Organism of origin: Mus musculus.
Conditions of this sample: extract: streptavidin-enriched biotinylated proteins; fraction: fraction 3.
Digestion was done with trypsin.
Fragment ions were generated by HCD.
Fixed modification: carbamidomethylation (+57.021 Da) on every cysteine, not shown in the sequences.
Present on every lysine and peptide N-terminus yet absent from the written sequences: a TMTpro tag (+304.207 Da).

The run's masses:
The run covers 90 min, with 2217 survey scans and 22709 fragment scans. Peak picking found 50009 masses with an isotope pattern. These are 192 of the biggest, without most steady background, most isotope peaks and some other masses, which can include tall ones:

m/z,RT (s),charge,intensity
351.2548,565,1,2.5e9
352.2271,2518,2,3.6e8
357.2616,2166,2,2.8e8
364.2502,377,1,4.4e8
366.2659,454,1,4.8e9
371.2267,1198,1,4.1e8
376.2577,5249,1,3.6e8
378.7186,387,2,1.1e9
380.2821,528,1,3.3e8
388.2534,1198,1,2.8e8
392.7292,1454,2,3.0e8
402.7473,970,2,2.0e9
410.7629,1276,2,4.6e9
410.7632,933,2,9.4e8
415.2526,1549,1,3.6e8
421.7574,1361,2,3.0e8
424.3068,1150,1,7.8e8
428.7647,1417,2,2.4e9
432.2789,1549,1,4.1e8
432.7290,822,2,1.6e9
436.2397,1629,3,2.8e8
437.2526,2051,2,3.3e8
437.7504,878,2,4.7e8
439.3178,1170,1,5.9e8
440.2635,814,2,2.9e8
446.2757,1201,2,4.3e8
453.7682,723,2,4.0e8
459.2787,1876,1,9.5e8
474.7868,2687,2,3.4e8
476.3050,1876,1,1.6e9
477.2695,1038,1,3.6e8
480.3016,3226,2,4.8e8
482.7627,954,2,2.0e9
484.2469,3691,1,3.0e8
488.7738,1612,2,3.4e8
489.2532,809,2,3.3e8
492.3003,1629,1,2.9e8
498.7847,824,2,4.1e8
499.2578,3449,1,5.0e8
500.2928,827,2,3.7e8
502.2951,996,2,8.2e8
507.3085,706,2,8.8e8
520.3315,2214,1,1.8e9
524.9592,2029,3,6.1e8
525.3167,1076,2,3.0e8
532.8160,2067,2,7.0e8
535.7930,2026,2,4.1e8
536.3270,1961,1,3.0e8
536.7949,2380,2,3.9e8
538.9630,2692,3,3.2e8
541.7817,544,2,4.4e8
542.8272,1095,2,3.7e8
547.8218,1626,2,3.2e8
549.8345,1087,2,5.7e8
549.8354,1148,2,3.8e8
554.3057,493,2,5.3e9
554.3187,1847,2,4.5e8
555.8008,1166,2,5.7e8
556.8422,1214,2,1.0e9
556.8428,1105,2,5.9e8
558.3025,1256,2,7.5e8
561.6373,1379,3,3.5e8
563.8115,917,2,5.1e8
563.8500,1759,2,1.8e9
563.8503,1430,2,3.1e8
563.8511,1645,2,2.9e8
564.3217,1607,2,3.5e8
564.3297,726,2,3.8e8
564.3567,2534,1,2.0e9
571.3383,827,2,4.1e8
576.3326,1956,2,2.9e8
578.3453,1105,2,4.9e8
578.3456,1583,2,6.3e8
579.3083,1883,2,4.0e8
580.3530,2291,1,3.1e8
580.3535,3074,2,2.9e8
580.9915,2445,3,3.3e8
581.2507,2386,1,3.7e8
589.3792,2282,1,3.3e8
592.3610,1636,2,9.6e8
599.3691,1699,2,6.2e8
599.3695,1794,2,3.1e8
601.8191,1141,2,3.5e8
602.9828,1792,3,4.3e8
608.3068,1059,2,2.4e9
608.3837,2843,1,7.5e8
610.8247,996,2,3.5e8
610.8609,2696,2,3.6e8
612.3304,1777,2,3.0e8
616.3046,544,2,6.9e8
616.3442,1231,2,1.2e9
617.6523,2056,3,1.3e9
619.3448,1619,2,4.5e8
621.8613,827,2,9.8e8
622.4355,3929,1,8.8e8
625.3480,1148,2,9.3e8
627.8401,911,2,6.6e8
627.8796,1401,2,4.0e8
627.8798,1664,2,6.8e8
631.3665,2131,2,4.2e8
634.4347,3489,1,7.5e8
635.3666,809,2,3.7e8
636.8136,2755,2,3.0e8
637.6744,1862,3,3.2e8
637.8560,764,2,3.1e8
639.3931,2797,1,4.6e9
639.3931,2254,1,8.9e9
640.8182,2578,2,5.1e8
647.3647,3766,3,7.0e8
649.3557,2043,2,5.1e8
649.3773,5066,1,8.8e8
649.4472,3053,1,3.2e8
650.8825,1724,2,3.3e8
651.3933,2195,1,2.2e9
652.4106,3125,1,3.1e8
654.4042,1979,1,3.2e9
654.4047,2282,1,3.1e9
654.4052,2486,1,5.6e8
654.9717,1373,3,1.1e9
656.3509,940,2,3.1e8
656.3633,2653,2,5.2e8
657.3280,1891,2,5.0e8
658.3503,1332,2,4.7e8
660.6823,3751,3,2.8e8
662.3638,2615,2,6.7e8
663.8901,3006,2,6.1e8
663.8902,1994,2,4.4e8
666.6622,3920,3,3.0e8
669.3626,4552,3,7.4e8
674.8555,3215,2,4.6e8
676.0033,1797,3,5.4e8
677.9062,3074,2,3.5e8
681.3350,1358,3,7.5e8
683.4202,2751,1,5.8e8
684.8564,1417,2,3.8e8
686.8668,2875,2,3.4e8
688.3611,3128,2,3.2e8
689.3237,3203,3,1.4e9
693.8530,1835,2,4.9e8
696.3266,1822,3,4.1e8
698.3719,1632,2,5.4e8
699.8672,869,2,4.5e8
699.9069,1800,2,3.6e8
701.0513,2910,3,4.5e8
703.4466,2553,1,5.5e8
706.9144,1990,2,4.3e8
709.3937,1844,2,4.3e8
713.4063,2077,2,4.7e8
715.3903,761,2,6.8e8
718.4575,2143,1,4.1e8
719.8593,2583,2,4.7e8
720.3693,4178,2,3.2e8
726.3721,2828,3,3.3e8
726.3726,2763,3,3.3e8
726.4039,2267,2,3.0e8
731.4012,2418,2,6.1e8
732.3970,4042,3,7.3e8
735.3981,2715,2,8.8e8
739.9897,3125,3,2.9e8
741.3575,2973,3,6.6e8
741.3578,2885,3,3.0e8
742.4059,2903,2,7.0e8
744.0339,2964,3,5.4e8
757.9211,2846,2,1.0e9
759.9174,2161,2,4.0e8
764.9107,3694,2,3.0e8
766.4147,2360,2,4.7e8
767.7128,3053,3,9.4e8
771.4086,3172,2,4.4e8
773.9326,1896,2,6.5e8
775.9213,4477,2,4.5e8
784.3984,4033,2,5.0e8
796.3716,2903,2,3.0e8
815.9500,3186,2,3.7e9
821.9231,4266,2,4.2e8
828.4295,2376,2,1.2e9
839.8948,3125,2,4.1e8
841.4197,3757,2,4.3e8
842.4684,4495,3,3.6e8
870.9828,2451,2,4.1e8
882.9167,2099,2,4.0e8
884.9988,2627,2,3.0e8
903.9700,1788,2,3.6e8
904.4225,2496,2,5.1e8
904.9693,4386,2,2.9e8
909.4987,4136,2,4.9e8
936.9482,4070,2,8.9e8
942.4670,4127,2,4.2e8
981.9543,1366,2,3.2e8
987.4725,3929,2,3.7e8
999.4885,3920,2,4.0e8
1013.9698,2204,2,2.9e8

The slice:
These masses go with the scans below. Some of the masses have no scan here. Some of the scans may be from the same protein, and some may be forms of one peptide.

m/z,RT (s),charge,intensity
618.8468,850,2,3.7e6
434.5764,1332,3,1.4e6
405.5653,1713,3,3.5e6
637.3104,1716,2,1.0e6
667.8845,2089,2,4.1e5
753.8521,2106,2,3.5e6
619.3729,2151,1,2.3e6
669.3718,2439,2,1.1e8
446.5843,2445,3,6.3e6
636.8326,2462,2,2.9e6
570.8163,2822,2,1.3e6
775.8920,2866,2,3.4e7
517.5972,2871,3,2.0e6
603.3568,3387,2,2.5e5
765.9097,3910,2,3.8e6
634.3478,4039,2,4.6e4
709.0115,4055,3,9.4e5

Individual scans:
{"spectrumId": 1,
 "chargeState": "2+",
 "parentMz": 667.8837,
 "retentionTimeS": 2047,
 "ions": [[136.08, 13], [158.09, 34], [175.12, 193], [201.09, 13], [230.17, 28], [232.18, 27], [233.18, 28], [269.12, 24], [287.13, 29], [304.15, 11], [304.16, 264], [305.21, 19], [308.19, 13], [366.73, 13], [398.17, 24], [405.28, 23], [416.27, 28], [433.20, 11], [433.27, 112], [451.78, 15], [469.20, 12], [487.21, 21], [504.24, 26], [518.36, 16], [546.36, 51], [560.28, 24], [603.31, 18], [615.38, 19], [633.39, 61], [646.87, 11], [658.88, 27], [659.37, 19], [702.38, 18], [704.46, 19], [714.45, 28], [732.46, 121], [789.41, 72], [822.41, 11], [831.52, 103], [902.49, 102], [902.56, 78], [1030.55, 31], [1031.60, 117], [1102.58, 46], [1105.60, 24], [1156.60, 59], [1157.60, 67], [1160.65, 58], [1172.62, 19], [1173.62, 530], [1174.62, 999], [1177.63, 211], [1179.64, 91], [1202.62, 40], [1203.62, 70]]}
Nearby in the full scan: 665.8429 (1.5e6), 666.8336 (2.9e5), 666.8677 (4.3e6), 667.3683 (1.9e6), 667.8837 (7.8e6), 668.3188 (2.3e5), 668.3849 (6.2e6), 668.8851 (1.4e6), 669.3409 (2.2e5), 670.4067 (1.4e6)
Peaks accounted for:
175.12 → y1
304.16 → y2
433.20 → y3
504.24 → y4
603.31 → y5
702.38 → y6
789.41 → y7
902.49 → y8
433.27 → b1
546.36 → b2
633.39 → b3
732.46 → b4
831.52 → b5
902.56 → b6
1031.60 → b7
1160.65 → b8
158.09 → y1-NH3
287.13 → y2-NH3
487.21 → y4-NH3
615.38 → b3-H2O
714.45 → b4-H2O
405.28 → a1
518.36 → a2
704.46 → a4
658.88 → p-H2O²⁺
659.37 → p-NH3²⁺
305.21 → cleaved tag
First choice: QISVVAEER
Certainty: high, 99%
Protein: Glycogen debranching enzyme (Agl, F8VPN4)

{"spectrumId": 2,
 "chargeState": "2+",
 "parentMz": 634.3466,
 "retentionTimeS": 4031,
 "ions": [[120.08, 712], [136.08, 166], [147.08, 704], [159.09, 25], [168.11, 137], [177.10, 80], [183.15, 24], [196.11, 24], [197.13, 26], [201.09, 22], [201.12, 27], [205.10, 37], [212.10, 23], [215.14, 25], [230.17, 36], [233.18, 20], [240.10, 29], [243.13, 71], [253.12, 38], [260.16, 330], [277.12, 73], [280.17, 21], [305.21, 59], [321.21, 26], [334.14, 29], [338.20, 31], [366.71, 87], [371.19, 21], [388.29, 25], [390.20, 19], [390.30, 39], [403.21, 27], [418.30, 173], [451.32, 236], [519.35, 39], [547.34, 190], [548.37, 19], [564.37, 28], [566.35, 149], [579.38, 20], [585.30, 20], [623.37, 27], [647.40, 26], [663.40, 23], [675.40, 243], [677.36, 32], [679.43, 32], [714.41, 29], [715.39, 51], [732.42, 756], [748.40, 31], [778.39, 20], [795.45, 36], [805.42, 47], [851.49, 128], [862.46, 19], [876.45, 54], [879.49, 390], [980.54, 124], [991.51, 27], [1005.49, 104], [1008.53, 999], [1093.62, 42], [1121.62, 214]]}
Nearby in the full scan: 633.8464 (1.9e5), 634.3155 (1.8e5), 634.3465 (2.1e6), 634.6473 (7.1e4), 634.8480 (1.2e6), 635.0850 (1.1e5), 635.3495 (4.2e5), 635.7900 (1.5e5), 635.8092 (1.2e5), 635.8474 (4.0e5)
Peaks accounted for:
147.08 → y1
260.16 → y2
418.30 → b1
547.34 → b2
675.40 → b3
732.42 → b4
879.49 → b5
1008.53 → b6
1121.62 → b7
243.13 → y2-NH3
371.19 → y3-H2O
714.41 → b4-H2O
715.39 → b4-NH3
862.46 → b5-NH3
991.51 → b6-NH3
390.30 → a1
519.35 → a2
647.40 → a3
851.49 → a5
980.54 → a6
1093.62 → a7
177.10 → GF-CO internal
205.10 → GF internal
277.12 → FE internal
334.14 → GFE internal
390.20 → FEL internal
120.08 → imm(F)
305.21 → cleaved tag
First choice: LEQGFELQ
Certainty: high, 99%
Protein: Glycogen debranching enzyme (Agl, F8VPN4)

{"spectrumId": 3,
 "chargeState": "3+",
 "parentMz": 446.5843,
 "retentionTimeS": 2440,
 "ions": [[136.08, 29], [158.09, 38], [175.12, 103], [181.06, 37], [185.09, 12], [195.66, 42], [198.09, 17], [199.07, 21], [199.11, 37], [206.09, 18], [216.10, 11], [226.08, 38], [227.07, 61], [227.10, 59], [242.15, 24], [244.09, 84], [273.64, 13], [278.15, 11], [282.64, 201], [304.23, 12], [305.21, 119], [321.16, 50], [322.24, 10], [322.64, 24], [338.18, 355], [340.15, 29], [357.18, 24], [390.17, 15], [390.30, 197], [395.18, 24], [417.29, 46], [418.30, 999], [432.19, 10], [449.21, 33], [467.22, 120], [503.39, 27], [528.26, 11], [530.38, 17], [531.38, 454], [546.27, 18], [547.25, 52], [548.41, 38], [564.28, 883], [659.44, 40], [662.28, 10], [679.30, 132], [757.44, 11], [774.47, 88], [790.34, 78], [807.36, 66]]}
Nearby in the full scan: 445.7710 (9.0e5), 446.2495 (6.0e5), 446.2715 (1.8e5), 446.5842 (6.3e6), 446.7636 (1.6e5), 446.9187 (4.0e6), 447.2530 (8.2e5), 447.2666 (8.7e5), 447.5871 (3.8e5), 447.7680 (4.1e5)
Peaks accounted for:
175.12 → y1
338.18 → y2
467.22 → y3
564.28 → y4
282.64 → y4²⁺
679.30 → y5
807.36 → y6
418.30 → b1
531.38 → b2
659.44 → b3
774.47 → b4
158.09 → y1-NH3
321.16 → y2-NH3
449.21 → y3-H2O
546.27 → y4-H2O
547.25 → y4-NH3
273.64 → y4-H2O²⁺
662.28 → y5-NH3
790.34 → y6-NH3
395.18 → y6-H2O²⁺
757.44 → b4-NH3
390.30 → a1
503.39 → a2
199.11 → PE-CO internal
216.10 → QD-CO internal
227.10 → PE internal
242.15 → IQ internal
244.09 → QD internal
357.18 → IQD internal
390.17 → PEY internal
136.08 → imm(Y)
305.21 → cleaved tag
First choice: IIQDPEYR
Certainty: high, 99%
Protein: Glycogen debranching enzyme (Agl, F8VPN4)

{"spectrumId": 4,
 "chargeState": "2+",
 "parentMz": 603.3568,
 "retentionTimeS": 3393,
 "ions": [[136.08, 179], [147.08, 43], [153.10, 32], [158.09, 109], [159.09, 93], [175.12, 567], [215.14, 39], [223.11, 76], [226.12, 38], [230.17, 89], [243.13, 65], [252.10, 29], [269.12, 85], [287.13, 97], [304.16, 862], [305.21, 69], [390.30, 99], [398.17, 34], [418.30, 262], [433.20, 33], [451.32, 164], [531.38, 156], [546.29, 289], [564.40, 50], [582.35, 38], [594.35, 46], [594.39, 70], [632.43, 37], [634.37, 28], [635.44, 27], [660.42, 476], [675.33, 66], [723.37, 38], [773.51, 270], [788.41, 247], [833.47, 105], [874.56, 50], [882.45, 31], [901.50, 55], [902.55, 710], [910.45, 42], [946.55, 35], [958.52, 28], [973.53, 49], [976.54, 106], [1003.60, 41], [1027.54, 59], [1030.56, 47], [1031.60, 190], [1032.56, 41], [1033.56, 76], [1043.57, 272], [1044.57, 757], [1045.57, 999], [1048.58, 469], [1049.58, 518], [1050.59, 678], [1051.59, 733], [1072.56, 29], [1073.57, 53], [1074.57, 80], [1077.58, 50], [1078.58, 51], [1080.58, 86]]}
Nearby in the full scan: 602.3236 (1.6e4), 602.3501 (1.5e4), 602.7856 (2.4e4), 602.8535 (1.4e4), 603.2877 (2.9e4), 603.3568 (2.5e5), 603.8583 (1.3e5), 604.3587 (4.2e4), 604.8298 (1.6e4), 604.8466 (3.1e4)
Peaks accounted for:
175.12 → y1
304.16 → y2
433.20 → y3
546.29 → y4
675.33 → y5
788.41 → y6
418.30 → b1
531.38 → b2
660.42 → b3
773.51 → b4
902.55 → b5
1031.60 → b6
158.09 → y1-NH3
287.13 → y2-NH3
390.30 → a1
632.43 → a3
874.56 → a5
1003.60 → a6
594.35 → p-H2O²⁺
305.21 → cleaved tag
First choice: ILELEER
Certainty: low, 50%
Not ruled out: LLELEER, low, 50%
The I/L forms fit the peaks equally well.
Protein: Alpha-internexin (Ina, P46660) (or a close relative)

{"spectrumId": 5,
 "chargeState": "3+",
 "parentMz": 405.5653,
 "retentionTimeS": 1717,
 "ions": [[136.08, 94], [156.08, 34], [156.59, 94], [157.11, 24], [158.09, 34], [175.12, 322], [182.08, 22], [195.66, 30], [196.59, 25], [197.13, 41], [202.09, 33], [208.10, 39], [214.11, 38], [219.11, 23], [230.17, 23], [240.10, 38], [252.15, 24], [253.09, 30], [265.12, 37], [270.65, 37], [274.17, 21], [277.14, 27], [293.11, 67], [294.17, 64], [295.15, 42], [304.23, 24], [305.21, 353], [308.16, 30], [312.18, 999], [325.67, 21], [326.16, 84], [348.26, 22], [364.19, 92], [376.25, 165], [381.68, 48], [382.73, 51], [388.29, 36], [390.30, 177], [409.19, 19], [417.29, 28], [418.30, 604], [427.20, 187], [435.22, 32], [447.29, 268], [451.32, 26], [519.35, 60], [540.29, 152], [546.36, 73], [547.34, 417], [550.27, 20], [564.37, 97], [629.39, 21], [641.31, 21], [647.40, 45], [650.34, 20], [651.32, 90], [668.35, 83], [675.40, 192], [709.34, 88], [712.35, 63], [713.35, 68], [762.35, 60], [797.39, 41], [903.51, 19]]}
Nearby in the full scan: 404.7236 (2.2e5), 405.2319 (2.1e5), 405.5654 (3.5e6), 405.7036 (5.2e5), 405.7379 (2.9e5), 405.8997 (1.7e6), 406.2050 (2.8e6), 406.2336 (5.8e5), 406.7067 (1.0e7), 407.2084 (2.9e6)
Peaks accounted for:
175.12 → y1
312.18 → y2
156.59 → y2²⁺
427.20 → y3
214.11 → y3²⁺
540.29 → y4
270.65 → y4²⁺
668.35 → y5
797.39 → y6
418.30 → b1
547.34 → b2
675.40 → b3
903.51 → b5
157.11 → y1-H2O
158.09 → y1-NH3
294.17 → y2-H2O
295.15 → y2-NH3
409.19 → y3-H2O
650.34 → y5-H2O
651.32 → y5-NH3
325.67 → y5-H2O²⁺
326.16 → y5-NH3²⁺
390.30 → a1
519.35 → a2
647.40 → a3
253.09 → DH internal
305.21 → cleaved tag
First choice: LEQLDHR
Certainty: high, 99%
Protein: Negative elongation factor B (Nelfb, Q8C4Y3)

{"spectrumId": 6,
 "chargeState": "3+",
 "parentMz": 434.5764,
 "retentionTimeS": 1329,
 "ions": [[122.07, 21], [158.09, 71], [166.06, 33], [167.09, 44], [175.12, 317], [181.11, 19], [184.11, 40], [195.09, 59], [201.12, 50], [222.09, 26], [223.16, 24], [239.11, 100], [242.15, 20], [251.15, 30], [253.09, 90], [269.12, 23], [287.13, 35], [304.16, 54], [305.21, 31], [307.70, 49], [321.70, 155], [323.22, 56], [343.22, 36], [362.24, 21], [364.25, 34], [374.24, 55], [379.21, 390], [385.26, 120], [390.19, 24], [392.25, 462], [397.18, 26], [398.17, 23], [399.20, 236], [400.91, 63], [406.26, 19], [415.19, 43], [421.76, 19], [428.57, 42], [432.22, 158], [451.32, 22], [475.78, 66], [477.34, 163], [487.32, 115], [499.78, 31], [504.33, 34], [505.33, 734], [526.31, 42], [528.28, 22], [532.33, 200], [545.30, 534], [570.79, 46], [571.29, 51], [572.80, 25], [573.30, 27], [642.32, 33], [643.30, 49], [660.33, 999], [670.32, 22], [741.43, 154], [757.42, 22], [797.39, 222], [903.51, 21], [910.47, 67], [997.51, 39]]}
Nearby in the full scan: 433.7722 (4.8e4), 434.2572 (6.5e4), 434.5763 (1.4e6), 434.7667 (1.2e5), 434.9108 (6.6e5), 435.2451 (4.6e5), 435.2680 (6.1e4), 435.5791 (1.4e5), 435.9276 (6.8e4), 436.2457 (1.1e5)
Peaks accounted for:
175.12 → y1
304.16 → y2
432.22 → y3
545.30 → y4
660.33 → y5
797.39 → y6
399.20 → y6²⁺
910.47 → y7
392.25 → b1
505.33 → b2
321.70 → b3²⁺
757.42 → b4
379.21 → b4²⁺
499.78 → b6²⁺
158.09 → y1-NH3
287.13 → y2-NH3
415.19 → y3-NH3
528.28 → y4-NH3
642.32 → y5-H2O
643.30 → y5-NH3
390.19 → y6-H2O²⁺
487.32 → b2-H2O
364.25 → a1
477.34 → a2
428.57 → p-H2O³⁺
223.16 → LH-CO internal
242.15 → LQ internal
251.15 → LH internal
253.09 → HD internal
305.21 → cleaved tag
First choice: SLHDLQER
Certainty: high, 99%
Protein: Stromal interaction molecule 1 (Stim1, P70302)

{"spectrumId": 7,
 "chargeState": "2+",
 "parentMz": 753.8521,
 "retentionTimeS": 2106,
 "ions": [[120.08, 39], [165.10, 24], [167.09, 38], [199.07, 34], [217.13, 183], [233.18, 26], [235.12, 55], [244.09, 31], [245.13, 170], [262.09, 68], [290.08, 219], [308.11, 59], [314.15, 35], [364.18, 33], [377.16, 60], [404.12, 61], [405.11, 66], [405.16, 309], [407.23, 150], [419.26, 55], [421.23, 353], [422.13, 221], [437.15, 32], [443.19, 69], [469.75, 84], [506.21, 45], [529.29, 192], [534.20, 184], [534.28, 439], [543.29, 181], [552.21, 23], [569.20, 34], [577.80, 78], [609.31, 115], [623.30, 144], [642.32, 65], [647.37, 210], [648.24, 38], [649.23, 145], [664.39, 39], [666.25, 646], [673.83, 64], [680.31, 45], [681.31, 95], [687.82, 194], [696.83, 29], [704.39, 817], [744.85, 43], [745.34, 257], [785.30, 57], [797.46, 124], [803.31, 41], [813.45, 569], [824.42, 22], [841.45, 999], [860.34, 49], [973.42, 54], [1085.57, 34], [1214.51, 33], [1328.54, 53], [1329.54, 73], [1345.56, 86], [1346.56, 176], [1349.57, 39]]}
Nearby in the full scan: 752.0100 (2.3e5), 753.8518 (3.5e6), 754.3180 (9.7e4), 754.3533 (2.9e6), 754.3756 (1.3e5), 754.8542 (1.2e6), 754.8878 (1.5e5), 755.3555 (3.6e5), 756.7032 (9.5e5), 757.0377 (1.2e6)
Peaks accounted for:
422.13 → y3
569.20 → y4
666.25 → y5
803.31 → y6
860.34 → y7
973.42 → y8
419.26 → b1
534.28 → b2
647.37 → b3
704.39 → b4
841.45 → b5
421.23 → b5²⁺
469.75 → b6²⁺
1085.57 → b7
543.29 → b7²⁺
623.30 → b8²⁺
687.82 → b9²⁺
244.09 → y2-H2O
404.12 → y3-H2O
405.11 → y3-NH3
648.24 → y5-H2O
649.23 → y5-NH3
785.30 → y6-H2O
824.42 → b5-NH3
813.45 → a5
744.85 → p-H2O²⁺
745.34 → p-NH3²⁺
217.13 → PF-CO internal
235.12 → HP internal
245.13 → PF internal
262.09 → CE-CO internal
290.08 → CE internal
308.11 → FC internal
405.16 → PFC internal
437.15 → FCE internal
534.20 → PFCE internal
120.08 → imm(F)
First choice: NDLGHPFCEN
Certainty: high, 99%
Protein: Glycogen debranching enzyme (Agl, F8VPN4)

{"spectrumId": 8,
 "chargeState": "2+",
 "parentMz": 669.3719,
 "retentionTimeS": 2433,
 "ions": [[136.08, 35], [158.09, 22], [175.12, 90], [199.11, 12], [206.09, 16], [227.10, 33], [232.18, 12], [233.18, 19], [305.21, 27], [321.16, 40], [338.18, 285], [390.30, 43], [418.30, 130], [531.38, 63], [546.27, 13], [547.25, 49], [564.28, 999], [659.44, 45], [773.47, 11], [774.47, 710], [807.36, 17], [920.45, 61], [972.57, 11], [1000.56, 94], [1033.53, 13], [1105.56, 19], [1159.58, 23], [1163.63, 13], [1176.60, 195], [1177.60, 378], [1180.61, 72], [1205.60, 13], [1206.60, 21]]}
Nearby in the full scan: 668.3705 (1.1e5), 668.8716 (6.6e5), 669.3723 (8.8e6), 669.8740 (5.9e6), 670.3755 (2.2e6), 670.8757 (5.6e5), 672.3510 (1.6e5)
The same neutral mass as scan 3, at another charge and at about the same time. Recurring here: that scan's b1, b2, b3, b4, y1, y2, y4 and y6.
Peaks accounted for:
175.12 → y1
338.18 → y2
564.28 → y4
807.36 → y6
920.45 → y7
418.30 → b1
531.38 → b2
659.44 → b3
774.47 → b4
1000.56 → b6
1163.63 → b7
158.09 → y1-NH3
321.16 → y2-NH3
546.27 → y4-H2O
547.25 → y4-NH3
390.30 → a1
972.57 → a6
199.11 → PE-CO internal
227.10 → PE internal
136.08 → imm(Y)
305.21 → cleaved tag
First choice: IIQDPEYR
Certainty: high, 99%
Protein: Glycogen debranching enzyme (Agl, F8VPN4)

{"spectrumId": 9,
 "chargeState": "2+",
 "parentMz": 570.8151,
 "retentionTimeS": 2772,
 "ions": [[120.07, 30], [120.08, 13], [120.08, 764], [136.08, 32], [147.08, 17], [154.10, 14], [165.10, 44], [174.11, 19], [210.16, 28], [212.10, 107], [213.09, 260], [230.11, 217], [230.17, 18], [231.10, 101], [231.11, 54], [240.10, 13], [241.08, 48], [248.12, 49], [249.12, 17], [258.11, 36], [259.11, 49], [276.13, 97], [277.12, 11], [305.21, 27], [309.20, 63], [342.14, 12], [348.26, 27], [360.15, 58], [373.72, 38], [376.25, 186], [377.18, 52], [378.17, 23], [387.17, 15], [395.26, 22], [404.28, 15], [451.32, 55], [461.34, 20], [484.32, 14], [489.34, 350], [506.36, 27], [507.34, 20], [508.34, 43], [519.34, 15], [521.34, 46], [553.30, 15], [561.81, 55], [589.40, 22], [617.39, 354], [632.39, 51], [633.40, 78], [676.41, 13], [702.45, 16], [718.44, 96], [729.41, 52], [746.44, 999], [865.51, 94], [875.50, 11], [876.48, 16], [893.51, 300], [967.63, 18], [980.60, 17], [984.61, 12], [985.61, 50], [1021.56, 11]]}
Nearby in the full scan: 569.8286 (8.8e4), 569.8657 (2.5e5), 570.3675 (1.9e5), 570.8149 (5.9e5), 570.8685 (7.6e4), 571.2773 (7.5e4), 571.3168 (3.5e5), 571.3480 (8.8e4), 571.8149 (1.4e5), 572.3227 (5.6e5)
Peaks accounted for:
120.07 → y1
248.12 → y2
376.25 → b1
489.34 → b2
746.44 → b4
893.51 → b5
1021.56 → b6
230.11 → y2-H2O
231.10 → y2-NH3
377.18 → y3-H2O
378.17 → y3-NH3
729.41 → b4-NH3
875.50 → b5-H2O
876.48 → b5-NH3
348.26 → a1
461.34 → a2
718.44 → a4
865.51 → a5
561.81 → p-H2O²⁺
240.10 → EQ-H2O internal
258.11 → EQ internal
276.13 → QF internal
120.08 → imm(F)
305.21 → cleaved tag
First choice: AIEQFQT
Certainty: low, 55%
Not ruled out: AIQEFQT, low, 40%
These differ by one swap of neighbours.
Protein: Negative elongation factor B (Nelfb, Q8C4Y3), if the peptide is right

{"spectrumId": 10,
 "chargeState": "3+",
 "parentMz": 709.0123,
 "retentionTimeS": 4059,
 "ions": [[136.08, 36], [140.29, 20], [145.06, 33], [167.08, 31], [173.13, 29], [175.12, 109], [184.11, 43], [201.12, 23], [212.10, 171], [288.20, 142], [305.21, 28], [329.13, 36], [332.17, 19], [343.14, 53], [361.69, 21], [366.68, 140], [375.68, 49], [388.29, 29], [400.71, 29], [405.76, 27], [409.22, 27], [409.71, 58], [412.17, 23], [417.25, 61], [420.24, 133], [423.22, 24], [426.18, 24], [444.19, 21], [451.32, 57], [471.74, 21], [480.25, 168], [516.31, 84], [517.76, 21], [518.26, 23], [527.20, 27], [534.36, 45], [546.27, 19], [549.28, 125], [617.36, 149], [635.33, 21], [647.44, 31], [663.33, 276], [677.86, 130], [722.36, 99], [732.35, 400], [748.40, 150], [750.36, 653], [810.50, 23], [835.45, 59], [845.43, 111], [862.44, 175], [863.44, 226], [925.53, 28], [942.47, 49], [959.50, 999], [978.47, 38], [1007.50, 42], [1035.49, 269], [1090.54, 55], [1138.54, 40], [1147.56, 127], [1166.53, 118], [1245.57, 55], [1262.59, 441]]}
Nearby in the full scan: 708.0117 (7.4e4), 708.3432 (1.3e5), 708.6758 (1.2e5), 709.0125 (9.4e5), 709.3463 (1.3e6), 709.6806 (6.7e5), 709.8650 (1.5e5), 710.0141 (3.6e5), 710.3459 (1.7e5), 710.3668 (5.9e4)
Peaks accounted for:
175.12 → y1
288.20 → y2
417.25 → y3
516.31 → y4
617.36 → y5
748.40 → y6
862.44 → y7
959.50 → y8
480.25 → y8²⁺
1090.54 → y9
1147.56 → y10
1262.59 → y11
420.24 → b1
549.28 → b2
663.33 → b3
750.36 → b4
863.44 → b5
978.47 → b6
1035.49 → b7
1166.53 → b8
942.47 → y8-NH3
471.74 → y8-NH3²⁺
732.35 → b4-H2O
845.43 → b5-H2O
1245.57 → b9-H2O
635.33 → a3
722.36 → a4
835.45 → a5
1007.50 → a7
1138.54 → a8
173.13 → SI-CO internal
184.11 → PN-CO internal
201.12 → SI internal
212.10 → PN internal
343.14 → MPN internal
444.19 → PNMT internal
305.21 → cleaved tag
First choice: DENSIN[+0.9840]GMPNMTVELR
Certainty: high, 99%
Protein: Glycogen debranching enzyme (Agl, F8VPN4)

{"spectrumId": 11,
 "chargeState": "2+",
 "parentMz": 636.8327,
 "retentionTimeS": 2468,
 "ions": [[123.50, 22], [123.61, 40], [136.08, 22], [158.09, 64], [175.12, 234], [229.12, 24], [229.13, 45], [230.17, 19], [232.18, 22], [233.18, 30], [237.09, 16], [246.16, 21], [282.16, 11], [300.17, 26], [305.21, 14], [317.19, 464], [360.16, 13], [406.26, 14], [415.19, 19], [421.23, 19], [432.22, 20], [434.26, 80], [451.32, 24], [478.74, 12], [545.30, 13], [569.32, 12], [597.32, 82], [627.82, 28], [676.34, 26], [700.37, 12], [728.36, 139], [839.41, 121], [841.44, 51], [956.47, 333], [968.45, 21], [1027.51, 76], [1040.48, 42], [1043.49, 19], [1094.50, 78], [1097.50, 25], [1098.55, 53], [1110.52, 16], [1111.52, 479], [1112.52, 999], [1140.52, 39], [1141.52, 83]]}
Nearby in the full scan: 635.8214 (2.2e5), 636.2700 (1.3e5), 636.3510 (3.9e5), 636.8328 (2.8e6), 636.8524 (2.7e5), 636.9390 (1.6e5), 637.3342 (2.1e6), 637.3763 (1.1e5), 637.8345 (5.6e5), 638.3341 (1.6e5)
Peaks accounted for:
175.12 → y1
246.16 → y2
317.19 → y3
432.22 → y4
545.30 → y5
676.34 → y6
839.41 → y7
434.26 → b1
597.32 → b2
728.36 → b3
841.44 → b4
956.47 → b5
1027.51 → b6
1098.55 → b7
158.09 → y1-NH3
229.13 → y2-NH3
300.17 → y3-NH3
415.19 → y4-NH3
406.26 → a1
569.32 → a2
700.37 → a3
627.82 → p-H2O²⁺
229.12 → LD internal
360.16 → MLD internal
136.08 → imm(Y)
305.21 → cleaved tag
First choice: EYMLDAAR
Certainty: high, 99%
Protein: Glycogen debranching enzyme (Agl, F8VPN4)

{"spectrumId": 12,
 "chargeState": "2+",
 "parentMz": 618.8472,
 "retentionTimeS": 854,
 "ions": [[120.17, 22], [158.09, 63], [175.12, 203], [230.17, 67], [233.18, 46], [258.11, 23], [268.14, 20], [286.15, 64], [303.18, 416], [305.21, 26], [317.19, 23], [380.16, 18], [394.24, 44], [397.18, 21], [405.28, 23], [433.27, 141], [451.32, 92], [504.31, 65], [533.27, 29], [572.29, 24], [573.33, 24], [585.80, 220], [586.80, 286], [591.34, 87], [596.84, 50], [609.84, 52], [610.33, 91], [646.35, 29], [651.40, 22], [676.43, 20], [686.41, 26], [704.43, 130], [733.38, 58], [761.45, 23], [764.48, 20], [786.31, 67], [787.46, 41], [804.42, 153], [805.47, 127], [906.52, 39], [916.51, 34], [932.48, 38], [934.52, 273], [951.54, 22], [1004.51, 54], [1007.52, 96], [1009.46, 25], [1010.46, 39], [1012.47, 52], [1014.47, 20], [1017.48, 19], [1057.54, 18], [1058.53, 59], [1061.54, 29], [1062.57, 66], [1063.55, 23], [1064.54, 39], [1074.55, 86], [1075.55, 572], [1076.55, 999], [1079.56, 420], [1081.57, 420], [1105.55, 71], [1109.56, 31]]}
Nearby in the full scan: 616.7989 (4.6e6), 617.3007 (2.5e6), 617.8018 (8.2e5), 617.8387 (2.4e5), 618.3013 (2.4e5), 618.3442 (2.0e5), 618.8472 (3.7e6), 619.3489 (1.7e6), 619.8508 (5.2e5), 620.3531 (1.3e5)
Peaks accounted for:
175.12 → y1
303.18 → y2
533.27 → y4
646.35 → y5
733.38 → y6
804.42 → y7
433.27 → b1
504.31 → b2
591.34 → b3
704.43 → b4
805.47 → b5
934.52 → b6
1062.57 → b7
158.09 → y1-NH3
286.15 → y2-NH3
573.33 → b3-H2O
686.41 → b4-H2O
787.46 → b5-H2O
916.51 → b6-H2O
405.28 → a1
676.43 → a4
906.52 → a6
609.84 → p-H2O²⁺
610.33 → p-NH3²⁺
305.21 → cleaved tag
First choice: QASLTEQR
Certainty: high, 99%
Protein: Rap1 GTPase-GDP dissociation stimulator 1 (Rap1gds1, E9Q912)

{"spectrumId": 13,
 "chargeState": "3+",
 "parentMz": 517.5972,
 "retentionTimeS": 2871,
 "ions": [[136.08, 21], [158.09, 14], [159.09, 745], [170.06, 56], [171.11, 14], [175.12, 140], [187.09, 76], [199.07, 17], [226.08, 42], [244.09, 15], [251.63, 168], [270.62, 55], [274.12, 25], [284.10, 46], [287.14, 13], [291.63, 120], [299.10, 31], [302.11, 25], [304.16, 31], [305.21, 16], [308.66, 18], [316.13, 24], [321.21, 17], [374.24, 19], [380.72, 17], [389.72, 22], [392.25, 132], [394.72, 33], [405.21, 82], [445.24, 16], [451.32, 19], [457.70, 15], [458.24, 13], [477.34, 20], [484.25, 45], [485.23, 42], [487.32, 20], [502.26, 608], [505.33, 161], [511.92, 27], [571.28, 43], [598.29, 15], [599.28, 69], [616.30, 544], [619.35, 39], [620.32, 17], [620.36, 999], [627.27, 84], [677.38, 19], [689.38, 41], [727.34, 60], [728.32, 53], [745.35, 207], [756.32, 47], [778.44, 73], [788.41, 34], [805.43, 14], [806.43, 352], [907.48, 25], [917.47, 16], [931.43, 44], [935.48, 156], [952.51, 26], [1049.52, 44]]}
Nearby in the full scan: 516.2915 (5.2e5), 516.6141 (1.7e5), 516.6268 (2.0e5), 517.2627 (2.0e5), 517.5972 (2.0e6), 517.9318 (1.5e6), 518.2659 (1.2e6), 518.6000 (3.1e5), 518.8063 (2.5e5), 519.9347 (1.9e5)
Peaks accounted for:
175.12 → y1
304.16 → y2
405.21 → y3
502.26 → y4
251.63 → y4²⁺
616.30 → y5
308.66 → y5²⁺
745.35 → y6
931.43 → y7
392.25 → b1
505.33 → b2
620.36 → b3
806.43 → b4
935.48 → b5
1049.52 → b6
158.09 → y1-NH3
287.14 → y2-NH3
484.25 → y4-H2O
485.23 → y4-NH3
598.29 → y5-H2O
599.28 → y5-NH3
727.34 → y6-H2O
728.32 → y6-NH3
457.70 → y7-NH3²⁺
487.32 → b2-H2O
917.47 → b5-H2O
477.34 → a2
778.44 → a4
907.48 → a5
511.92 → p-NH3³⁺
226.08 → EN-H2O internal
244.09 → EN internal
274.12 → DW-CO internal
302.11 → DW internal
316.13 → WE internal
159.09 → imm(W)
305.21 → cleaved tag
First choice: SLDWENPTER
Certainty: high, 99%
Protein: Glycogen debranching enzyme (Agl, F8VPN4)

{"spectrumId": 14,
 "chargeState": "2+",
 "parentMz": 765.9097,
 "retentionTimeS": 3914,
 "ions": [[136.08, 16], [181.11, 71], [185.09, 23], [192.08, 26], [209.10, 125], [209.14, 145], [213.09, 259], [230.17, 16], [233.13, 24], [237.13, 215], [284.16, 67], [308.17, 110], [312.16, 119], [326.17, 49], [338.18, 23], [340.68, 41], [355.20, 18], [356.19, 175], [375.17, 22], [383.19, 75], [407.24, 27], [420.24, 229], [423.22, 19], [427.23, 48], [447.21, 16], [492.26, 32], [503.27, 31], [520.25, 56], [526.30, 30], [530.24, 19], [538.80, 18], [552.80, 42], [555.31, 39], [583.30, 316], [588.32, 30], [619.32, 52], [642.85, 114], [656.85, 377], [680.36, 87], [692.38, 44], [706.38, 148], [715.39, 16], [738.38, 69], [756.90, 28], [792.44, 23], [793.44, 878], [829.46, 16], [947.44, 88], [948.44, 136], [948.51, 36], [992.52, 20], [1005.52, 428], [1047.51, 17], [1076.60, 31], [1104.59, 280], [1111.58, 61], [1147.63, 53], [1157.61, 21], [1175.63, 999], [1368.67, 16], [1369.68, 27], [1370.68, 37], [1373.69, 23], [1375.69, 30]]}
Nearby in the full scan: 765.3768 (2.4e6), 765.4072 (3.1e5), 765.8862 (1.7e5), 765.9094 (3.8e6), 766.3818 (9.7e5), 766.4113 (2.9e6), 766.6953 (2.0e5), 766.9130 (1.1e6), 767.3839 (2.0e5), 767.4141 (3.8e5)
Peaks accounted for:
356.19 → y3
427.23 → y4
526.30 → y5
738.38 → y7
948.51 → y9
1111.58 → y10
420.24 → b1
583.30 → b2
680.36 → b3
793.44 → b4
1005.52 → b6
1104.59 → b7
1175.63 → b8
656.85 → b9²⁺
706.38 → b10²⁺
338.18 → y3-H2O
1157.61 → b8-H2O
555.31 → a2
1076.60 → a7
1147.63 → a8
756.90 → p-H2O²⁺
181.11 → AH-CO internal
185.09 → PD-CO internal
209.10 → AH internal
209.14 → HV-CO internal
213.09 → PD internal
237.13 → HV internal
308.17 → VAH internal
312.16 → PDV internal
326.17 → LPD internal
383.19 → PDVA internal
407.24 → VAHV internal
423.22 → PLPD internal
520.25 → PDVAH internal
619.32 → PDVAHV internal
136.08 → imm(Y)
First choice: DYPLPDVAHVT
Certainty: high, 99%
Protein: Cytochrome c oxidase subunit 4 isoform 1, mitochondrial (Cox4i1, P19783)

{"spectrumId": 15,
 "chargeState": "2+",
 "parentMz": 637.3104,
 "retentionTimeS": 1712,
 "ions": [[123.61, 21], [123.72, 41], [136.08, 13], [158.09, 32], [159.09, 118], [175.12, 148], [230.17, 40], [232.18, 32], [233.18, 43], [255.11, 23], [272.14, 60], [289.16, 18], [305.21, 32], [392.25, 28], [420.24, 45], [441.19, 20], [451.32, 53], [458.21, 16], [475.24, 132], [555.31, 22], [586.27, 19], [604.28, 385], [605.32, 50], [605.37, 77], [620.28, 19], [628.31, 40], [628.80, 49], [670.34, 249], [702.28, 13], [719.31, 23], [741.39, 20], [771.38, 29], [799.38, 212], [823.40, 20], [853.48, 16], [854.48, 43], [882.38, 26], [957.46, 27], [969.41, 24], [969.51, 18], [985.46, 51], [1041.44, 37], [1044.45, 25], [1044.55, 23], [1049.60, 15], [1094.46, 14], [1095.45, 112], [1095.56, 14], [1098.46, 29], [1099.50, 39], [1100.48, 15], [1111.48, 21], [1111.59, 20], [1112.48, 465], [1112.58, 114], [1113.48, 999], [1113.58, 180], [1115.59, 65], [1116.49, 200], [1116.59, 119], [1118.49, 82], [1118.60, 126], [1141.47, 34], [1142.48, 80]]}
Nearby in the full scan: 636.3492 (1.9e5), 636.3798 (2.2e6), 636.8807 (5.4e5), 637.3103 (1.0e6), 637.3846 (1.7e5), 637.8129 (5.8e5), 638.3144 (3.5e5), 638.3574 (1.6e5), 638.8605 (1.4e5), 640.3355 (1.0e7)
Peaks accounted for:
175.12 → y1
289.16 → y2
475.24 → y3
604.28 → y4
719.31 → y5
882.38 → y6
392.25 → b1
555.31 → b2
670.34 → b3
799.38 → b4
985.46 → b5
1099.50 → b6
158.09 → y1-NH3
272.14 → y2-NH3
458.21 → y3-NH3
586.27 → y4-H2O
702.28 → y5-NH3
771.38 → a4
957.46 → a5
628.31 → p-H2O²⁺
628.80 → p-NH3²⁺
136.08 → imm(Y)
159.09 → imm(W)
305.21 → cleaved tag
First choice: SYDEWNR
Certainty: high, 99%
Protein: Glycogen debranching enzyme (Agl, F8VPN4)

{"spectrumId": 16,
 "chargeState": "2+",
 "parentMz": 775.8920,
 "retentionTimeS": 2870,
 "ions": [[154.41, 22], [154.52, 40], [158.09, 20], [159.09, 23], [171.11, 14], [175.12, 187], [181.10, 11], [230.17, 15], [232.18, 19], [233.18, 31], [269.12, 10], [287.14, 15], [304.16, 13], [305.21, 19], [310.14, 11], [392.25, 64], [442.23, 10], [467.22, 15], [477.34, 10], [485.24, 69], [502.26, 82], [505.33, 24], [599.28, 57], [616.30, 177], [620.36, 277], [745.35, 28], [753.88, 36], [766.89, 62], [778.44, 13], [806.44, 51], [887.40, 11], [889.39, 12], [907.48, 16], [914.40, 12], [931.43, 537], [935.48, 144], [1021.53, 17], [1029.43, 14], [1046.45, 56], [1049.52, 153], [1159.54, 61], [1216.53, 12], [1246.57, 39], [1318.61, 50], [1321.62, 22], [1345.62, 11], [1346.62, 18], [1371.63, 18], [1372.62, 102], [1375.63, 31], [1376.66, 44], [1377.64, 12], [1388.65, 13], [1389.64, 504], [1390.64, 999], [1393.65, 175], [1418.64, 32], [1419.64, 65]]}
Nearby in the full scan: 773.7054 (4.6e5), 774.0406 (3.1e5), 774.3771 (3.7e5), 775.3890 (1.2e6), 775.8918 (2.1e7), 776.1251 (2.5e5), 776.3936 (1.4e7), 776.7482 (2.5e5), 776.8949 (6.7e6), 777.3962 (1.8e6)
Same neutral mass as scan 13, at another charge and at about the same time. Recurring here: scan 13's b5, b6, y1, y2, y4, y5, y6 and y7.
Peaks accounted for:
175.12 → y1
304.16 → y2
502.26 → y4
616.30 → y5
745.35 → y6
931.43 → y7
1046.45 → y8
1159.54 → y9
392.25 → b1
505.33 → b2
620.36 → b3
806.44 → b4
935.48 → b5
1049.52 → b6
1376.66 → b9
158.09 → y1-NH3
287.14 → y2-NH3
485.24 → y4-NH3
599.28 → y5-NH3
914.40 → y7-NH3
1029.43 → y8-NH3
477.34 → a2
778.44 → a4
907.48 → a5
1021.53 → a6
766.89 → p-H2O²⁺
159.09 → imm(W)
305.21 → cleaved tag
First choice: SLDWENPTER
Certainty: high, 99%
Protein: Glycogen debranching enzyme (Agl, F8VPN4)

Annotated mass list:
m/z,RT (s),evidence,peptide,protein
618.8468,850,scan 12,QASLTEQR,Rap1gds1
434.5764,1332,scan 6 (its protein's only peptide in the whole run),SLHDLQER,Stim1 (rests on one peptide)
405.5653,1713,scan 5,LEQLDHR,Nelfb
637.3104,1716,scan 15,SYDEWNR,Agl
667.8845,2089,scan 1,QISVVAEER,Agl
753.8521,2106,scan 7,NDLGHPFCEN,Agl
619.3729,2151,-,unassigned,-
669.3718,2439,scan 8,IIQDPEYR,Agl
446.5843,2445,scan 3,IIQDPEYR,Agl
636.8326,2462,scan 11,EYMLDAAR,Agl
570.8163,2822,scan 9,AIEQFQT (uncertain),"Nelfb, if the peptide is right"
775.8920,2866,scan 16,SLDWENPTER,Agl
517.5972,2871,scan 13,SLDWENPTER,Agl
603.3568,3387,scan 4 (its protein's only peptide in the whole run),ILELEER (I or L uncertain),Ina (or a close relative) (rests on one peptide)
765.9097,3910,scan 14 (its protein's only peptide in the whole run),DYPLPDVAHVT,Cox4i1 (rests on one peptide)
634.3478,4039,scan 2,LEQGFELQ,Agl
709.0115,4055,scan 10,DENSIN[+0.9840]GMPNMTVELR,Agl

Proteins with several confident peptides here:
- Scans 1, 2, 3, 7, 8, 10, 11, 13, 15 and 16: 8 peptides of Glycogen debranching enzyme (Agl, F8VPN4). These scans cover residues 25-32, 64-73, 335-342, 537-544, 667-675, 792-807, 950-959 and 1323-1329 of its 1532 residues.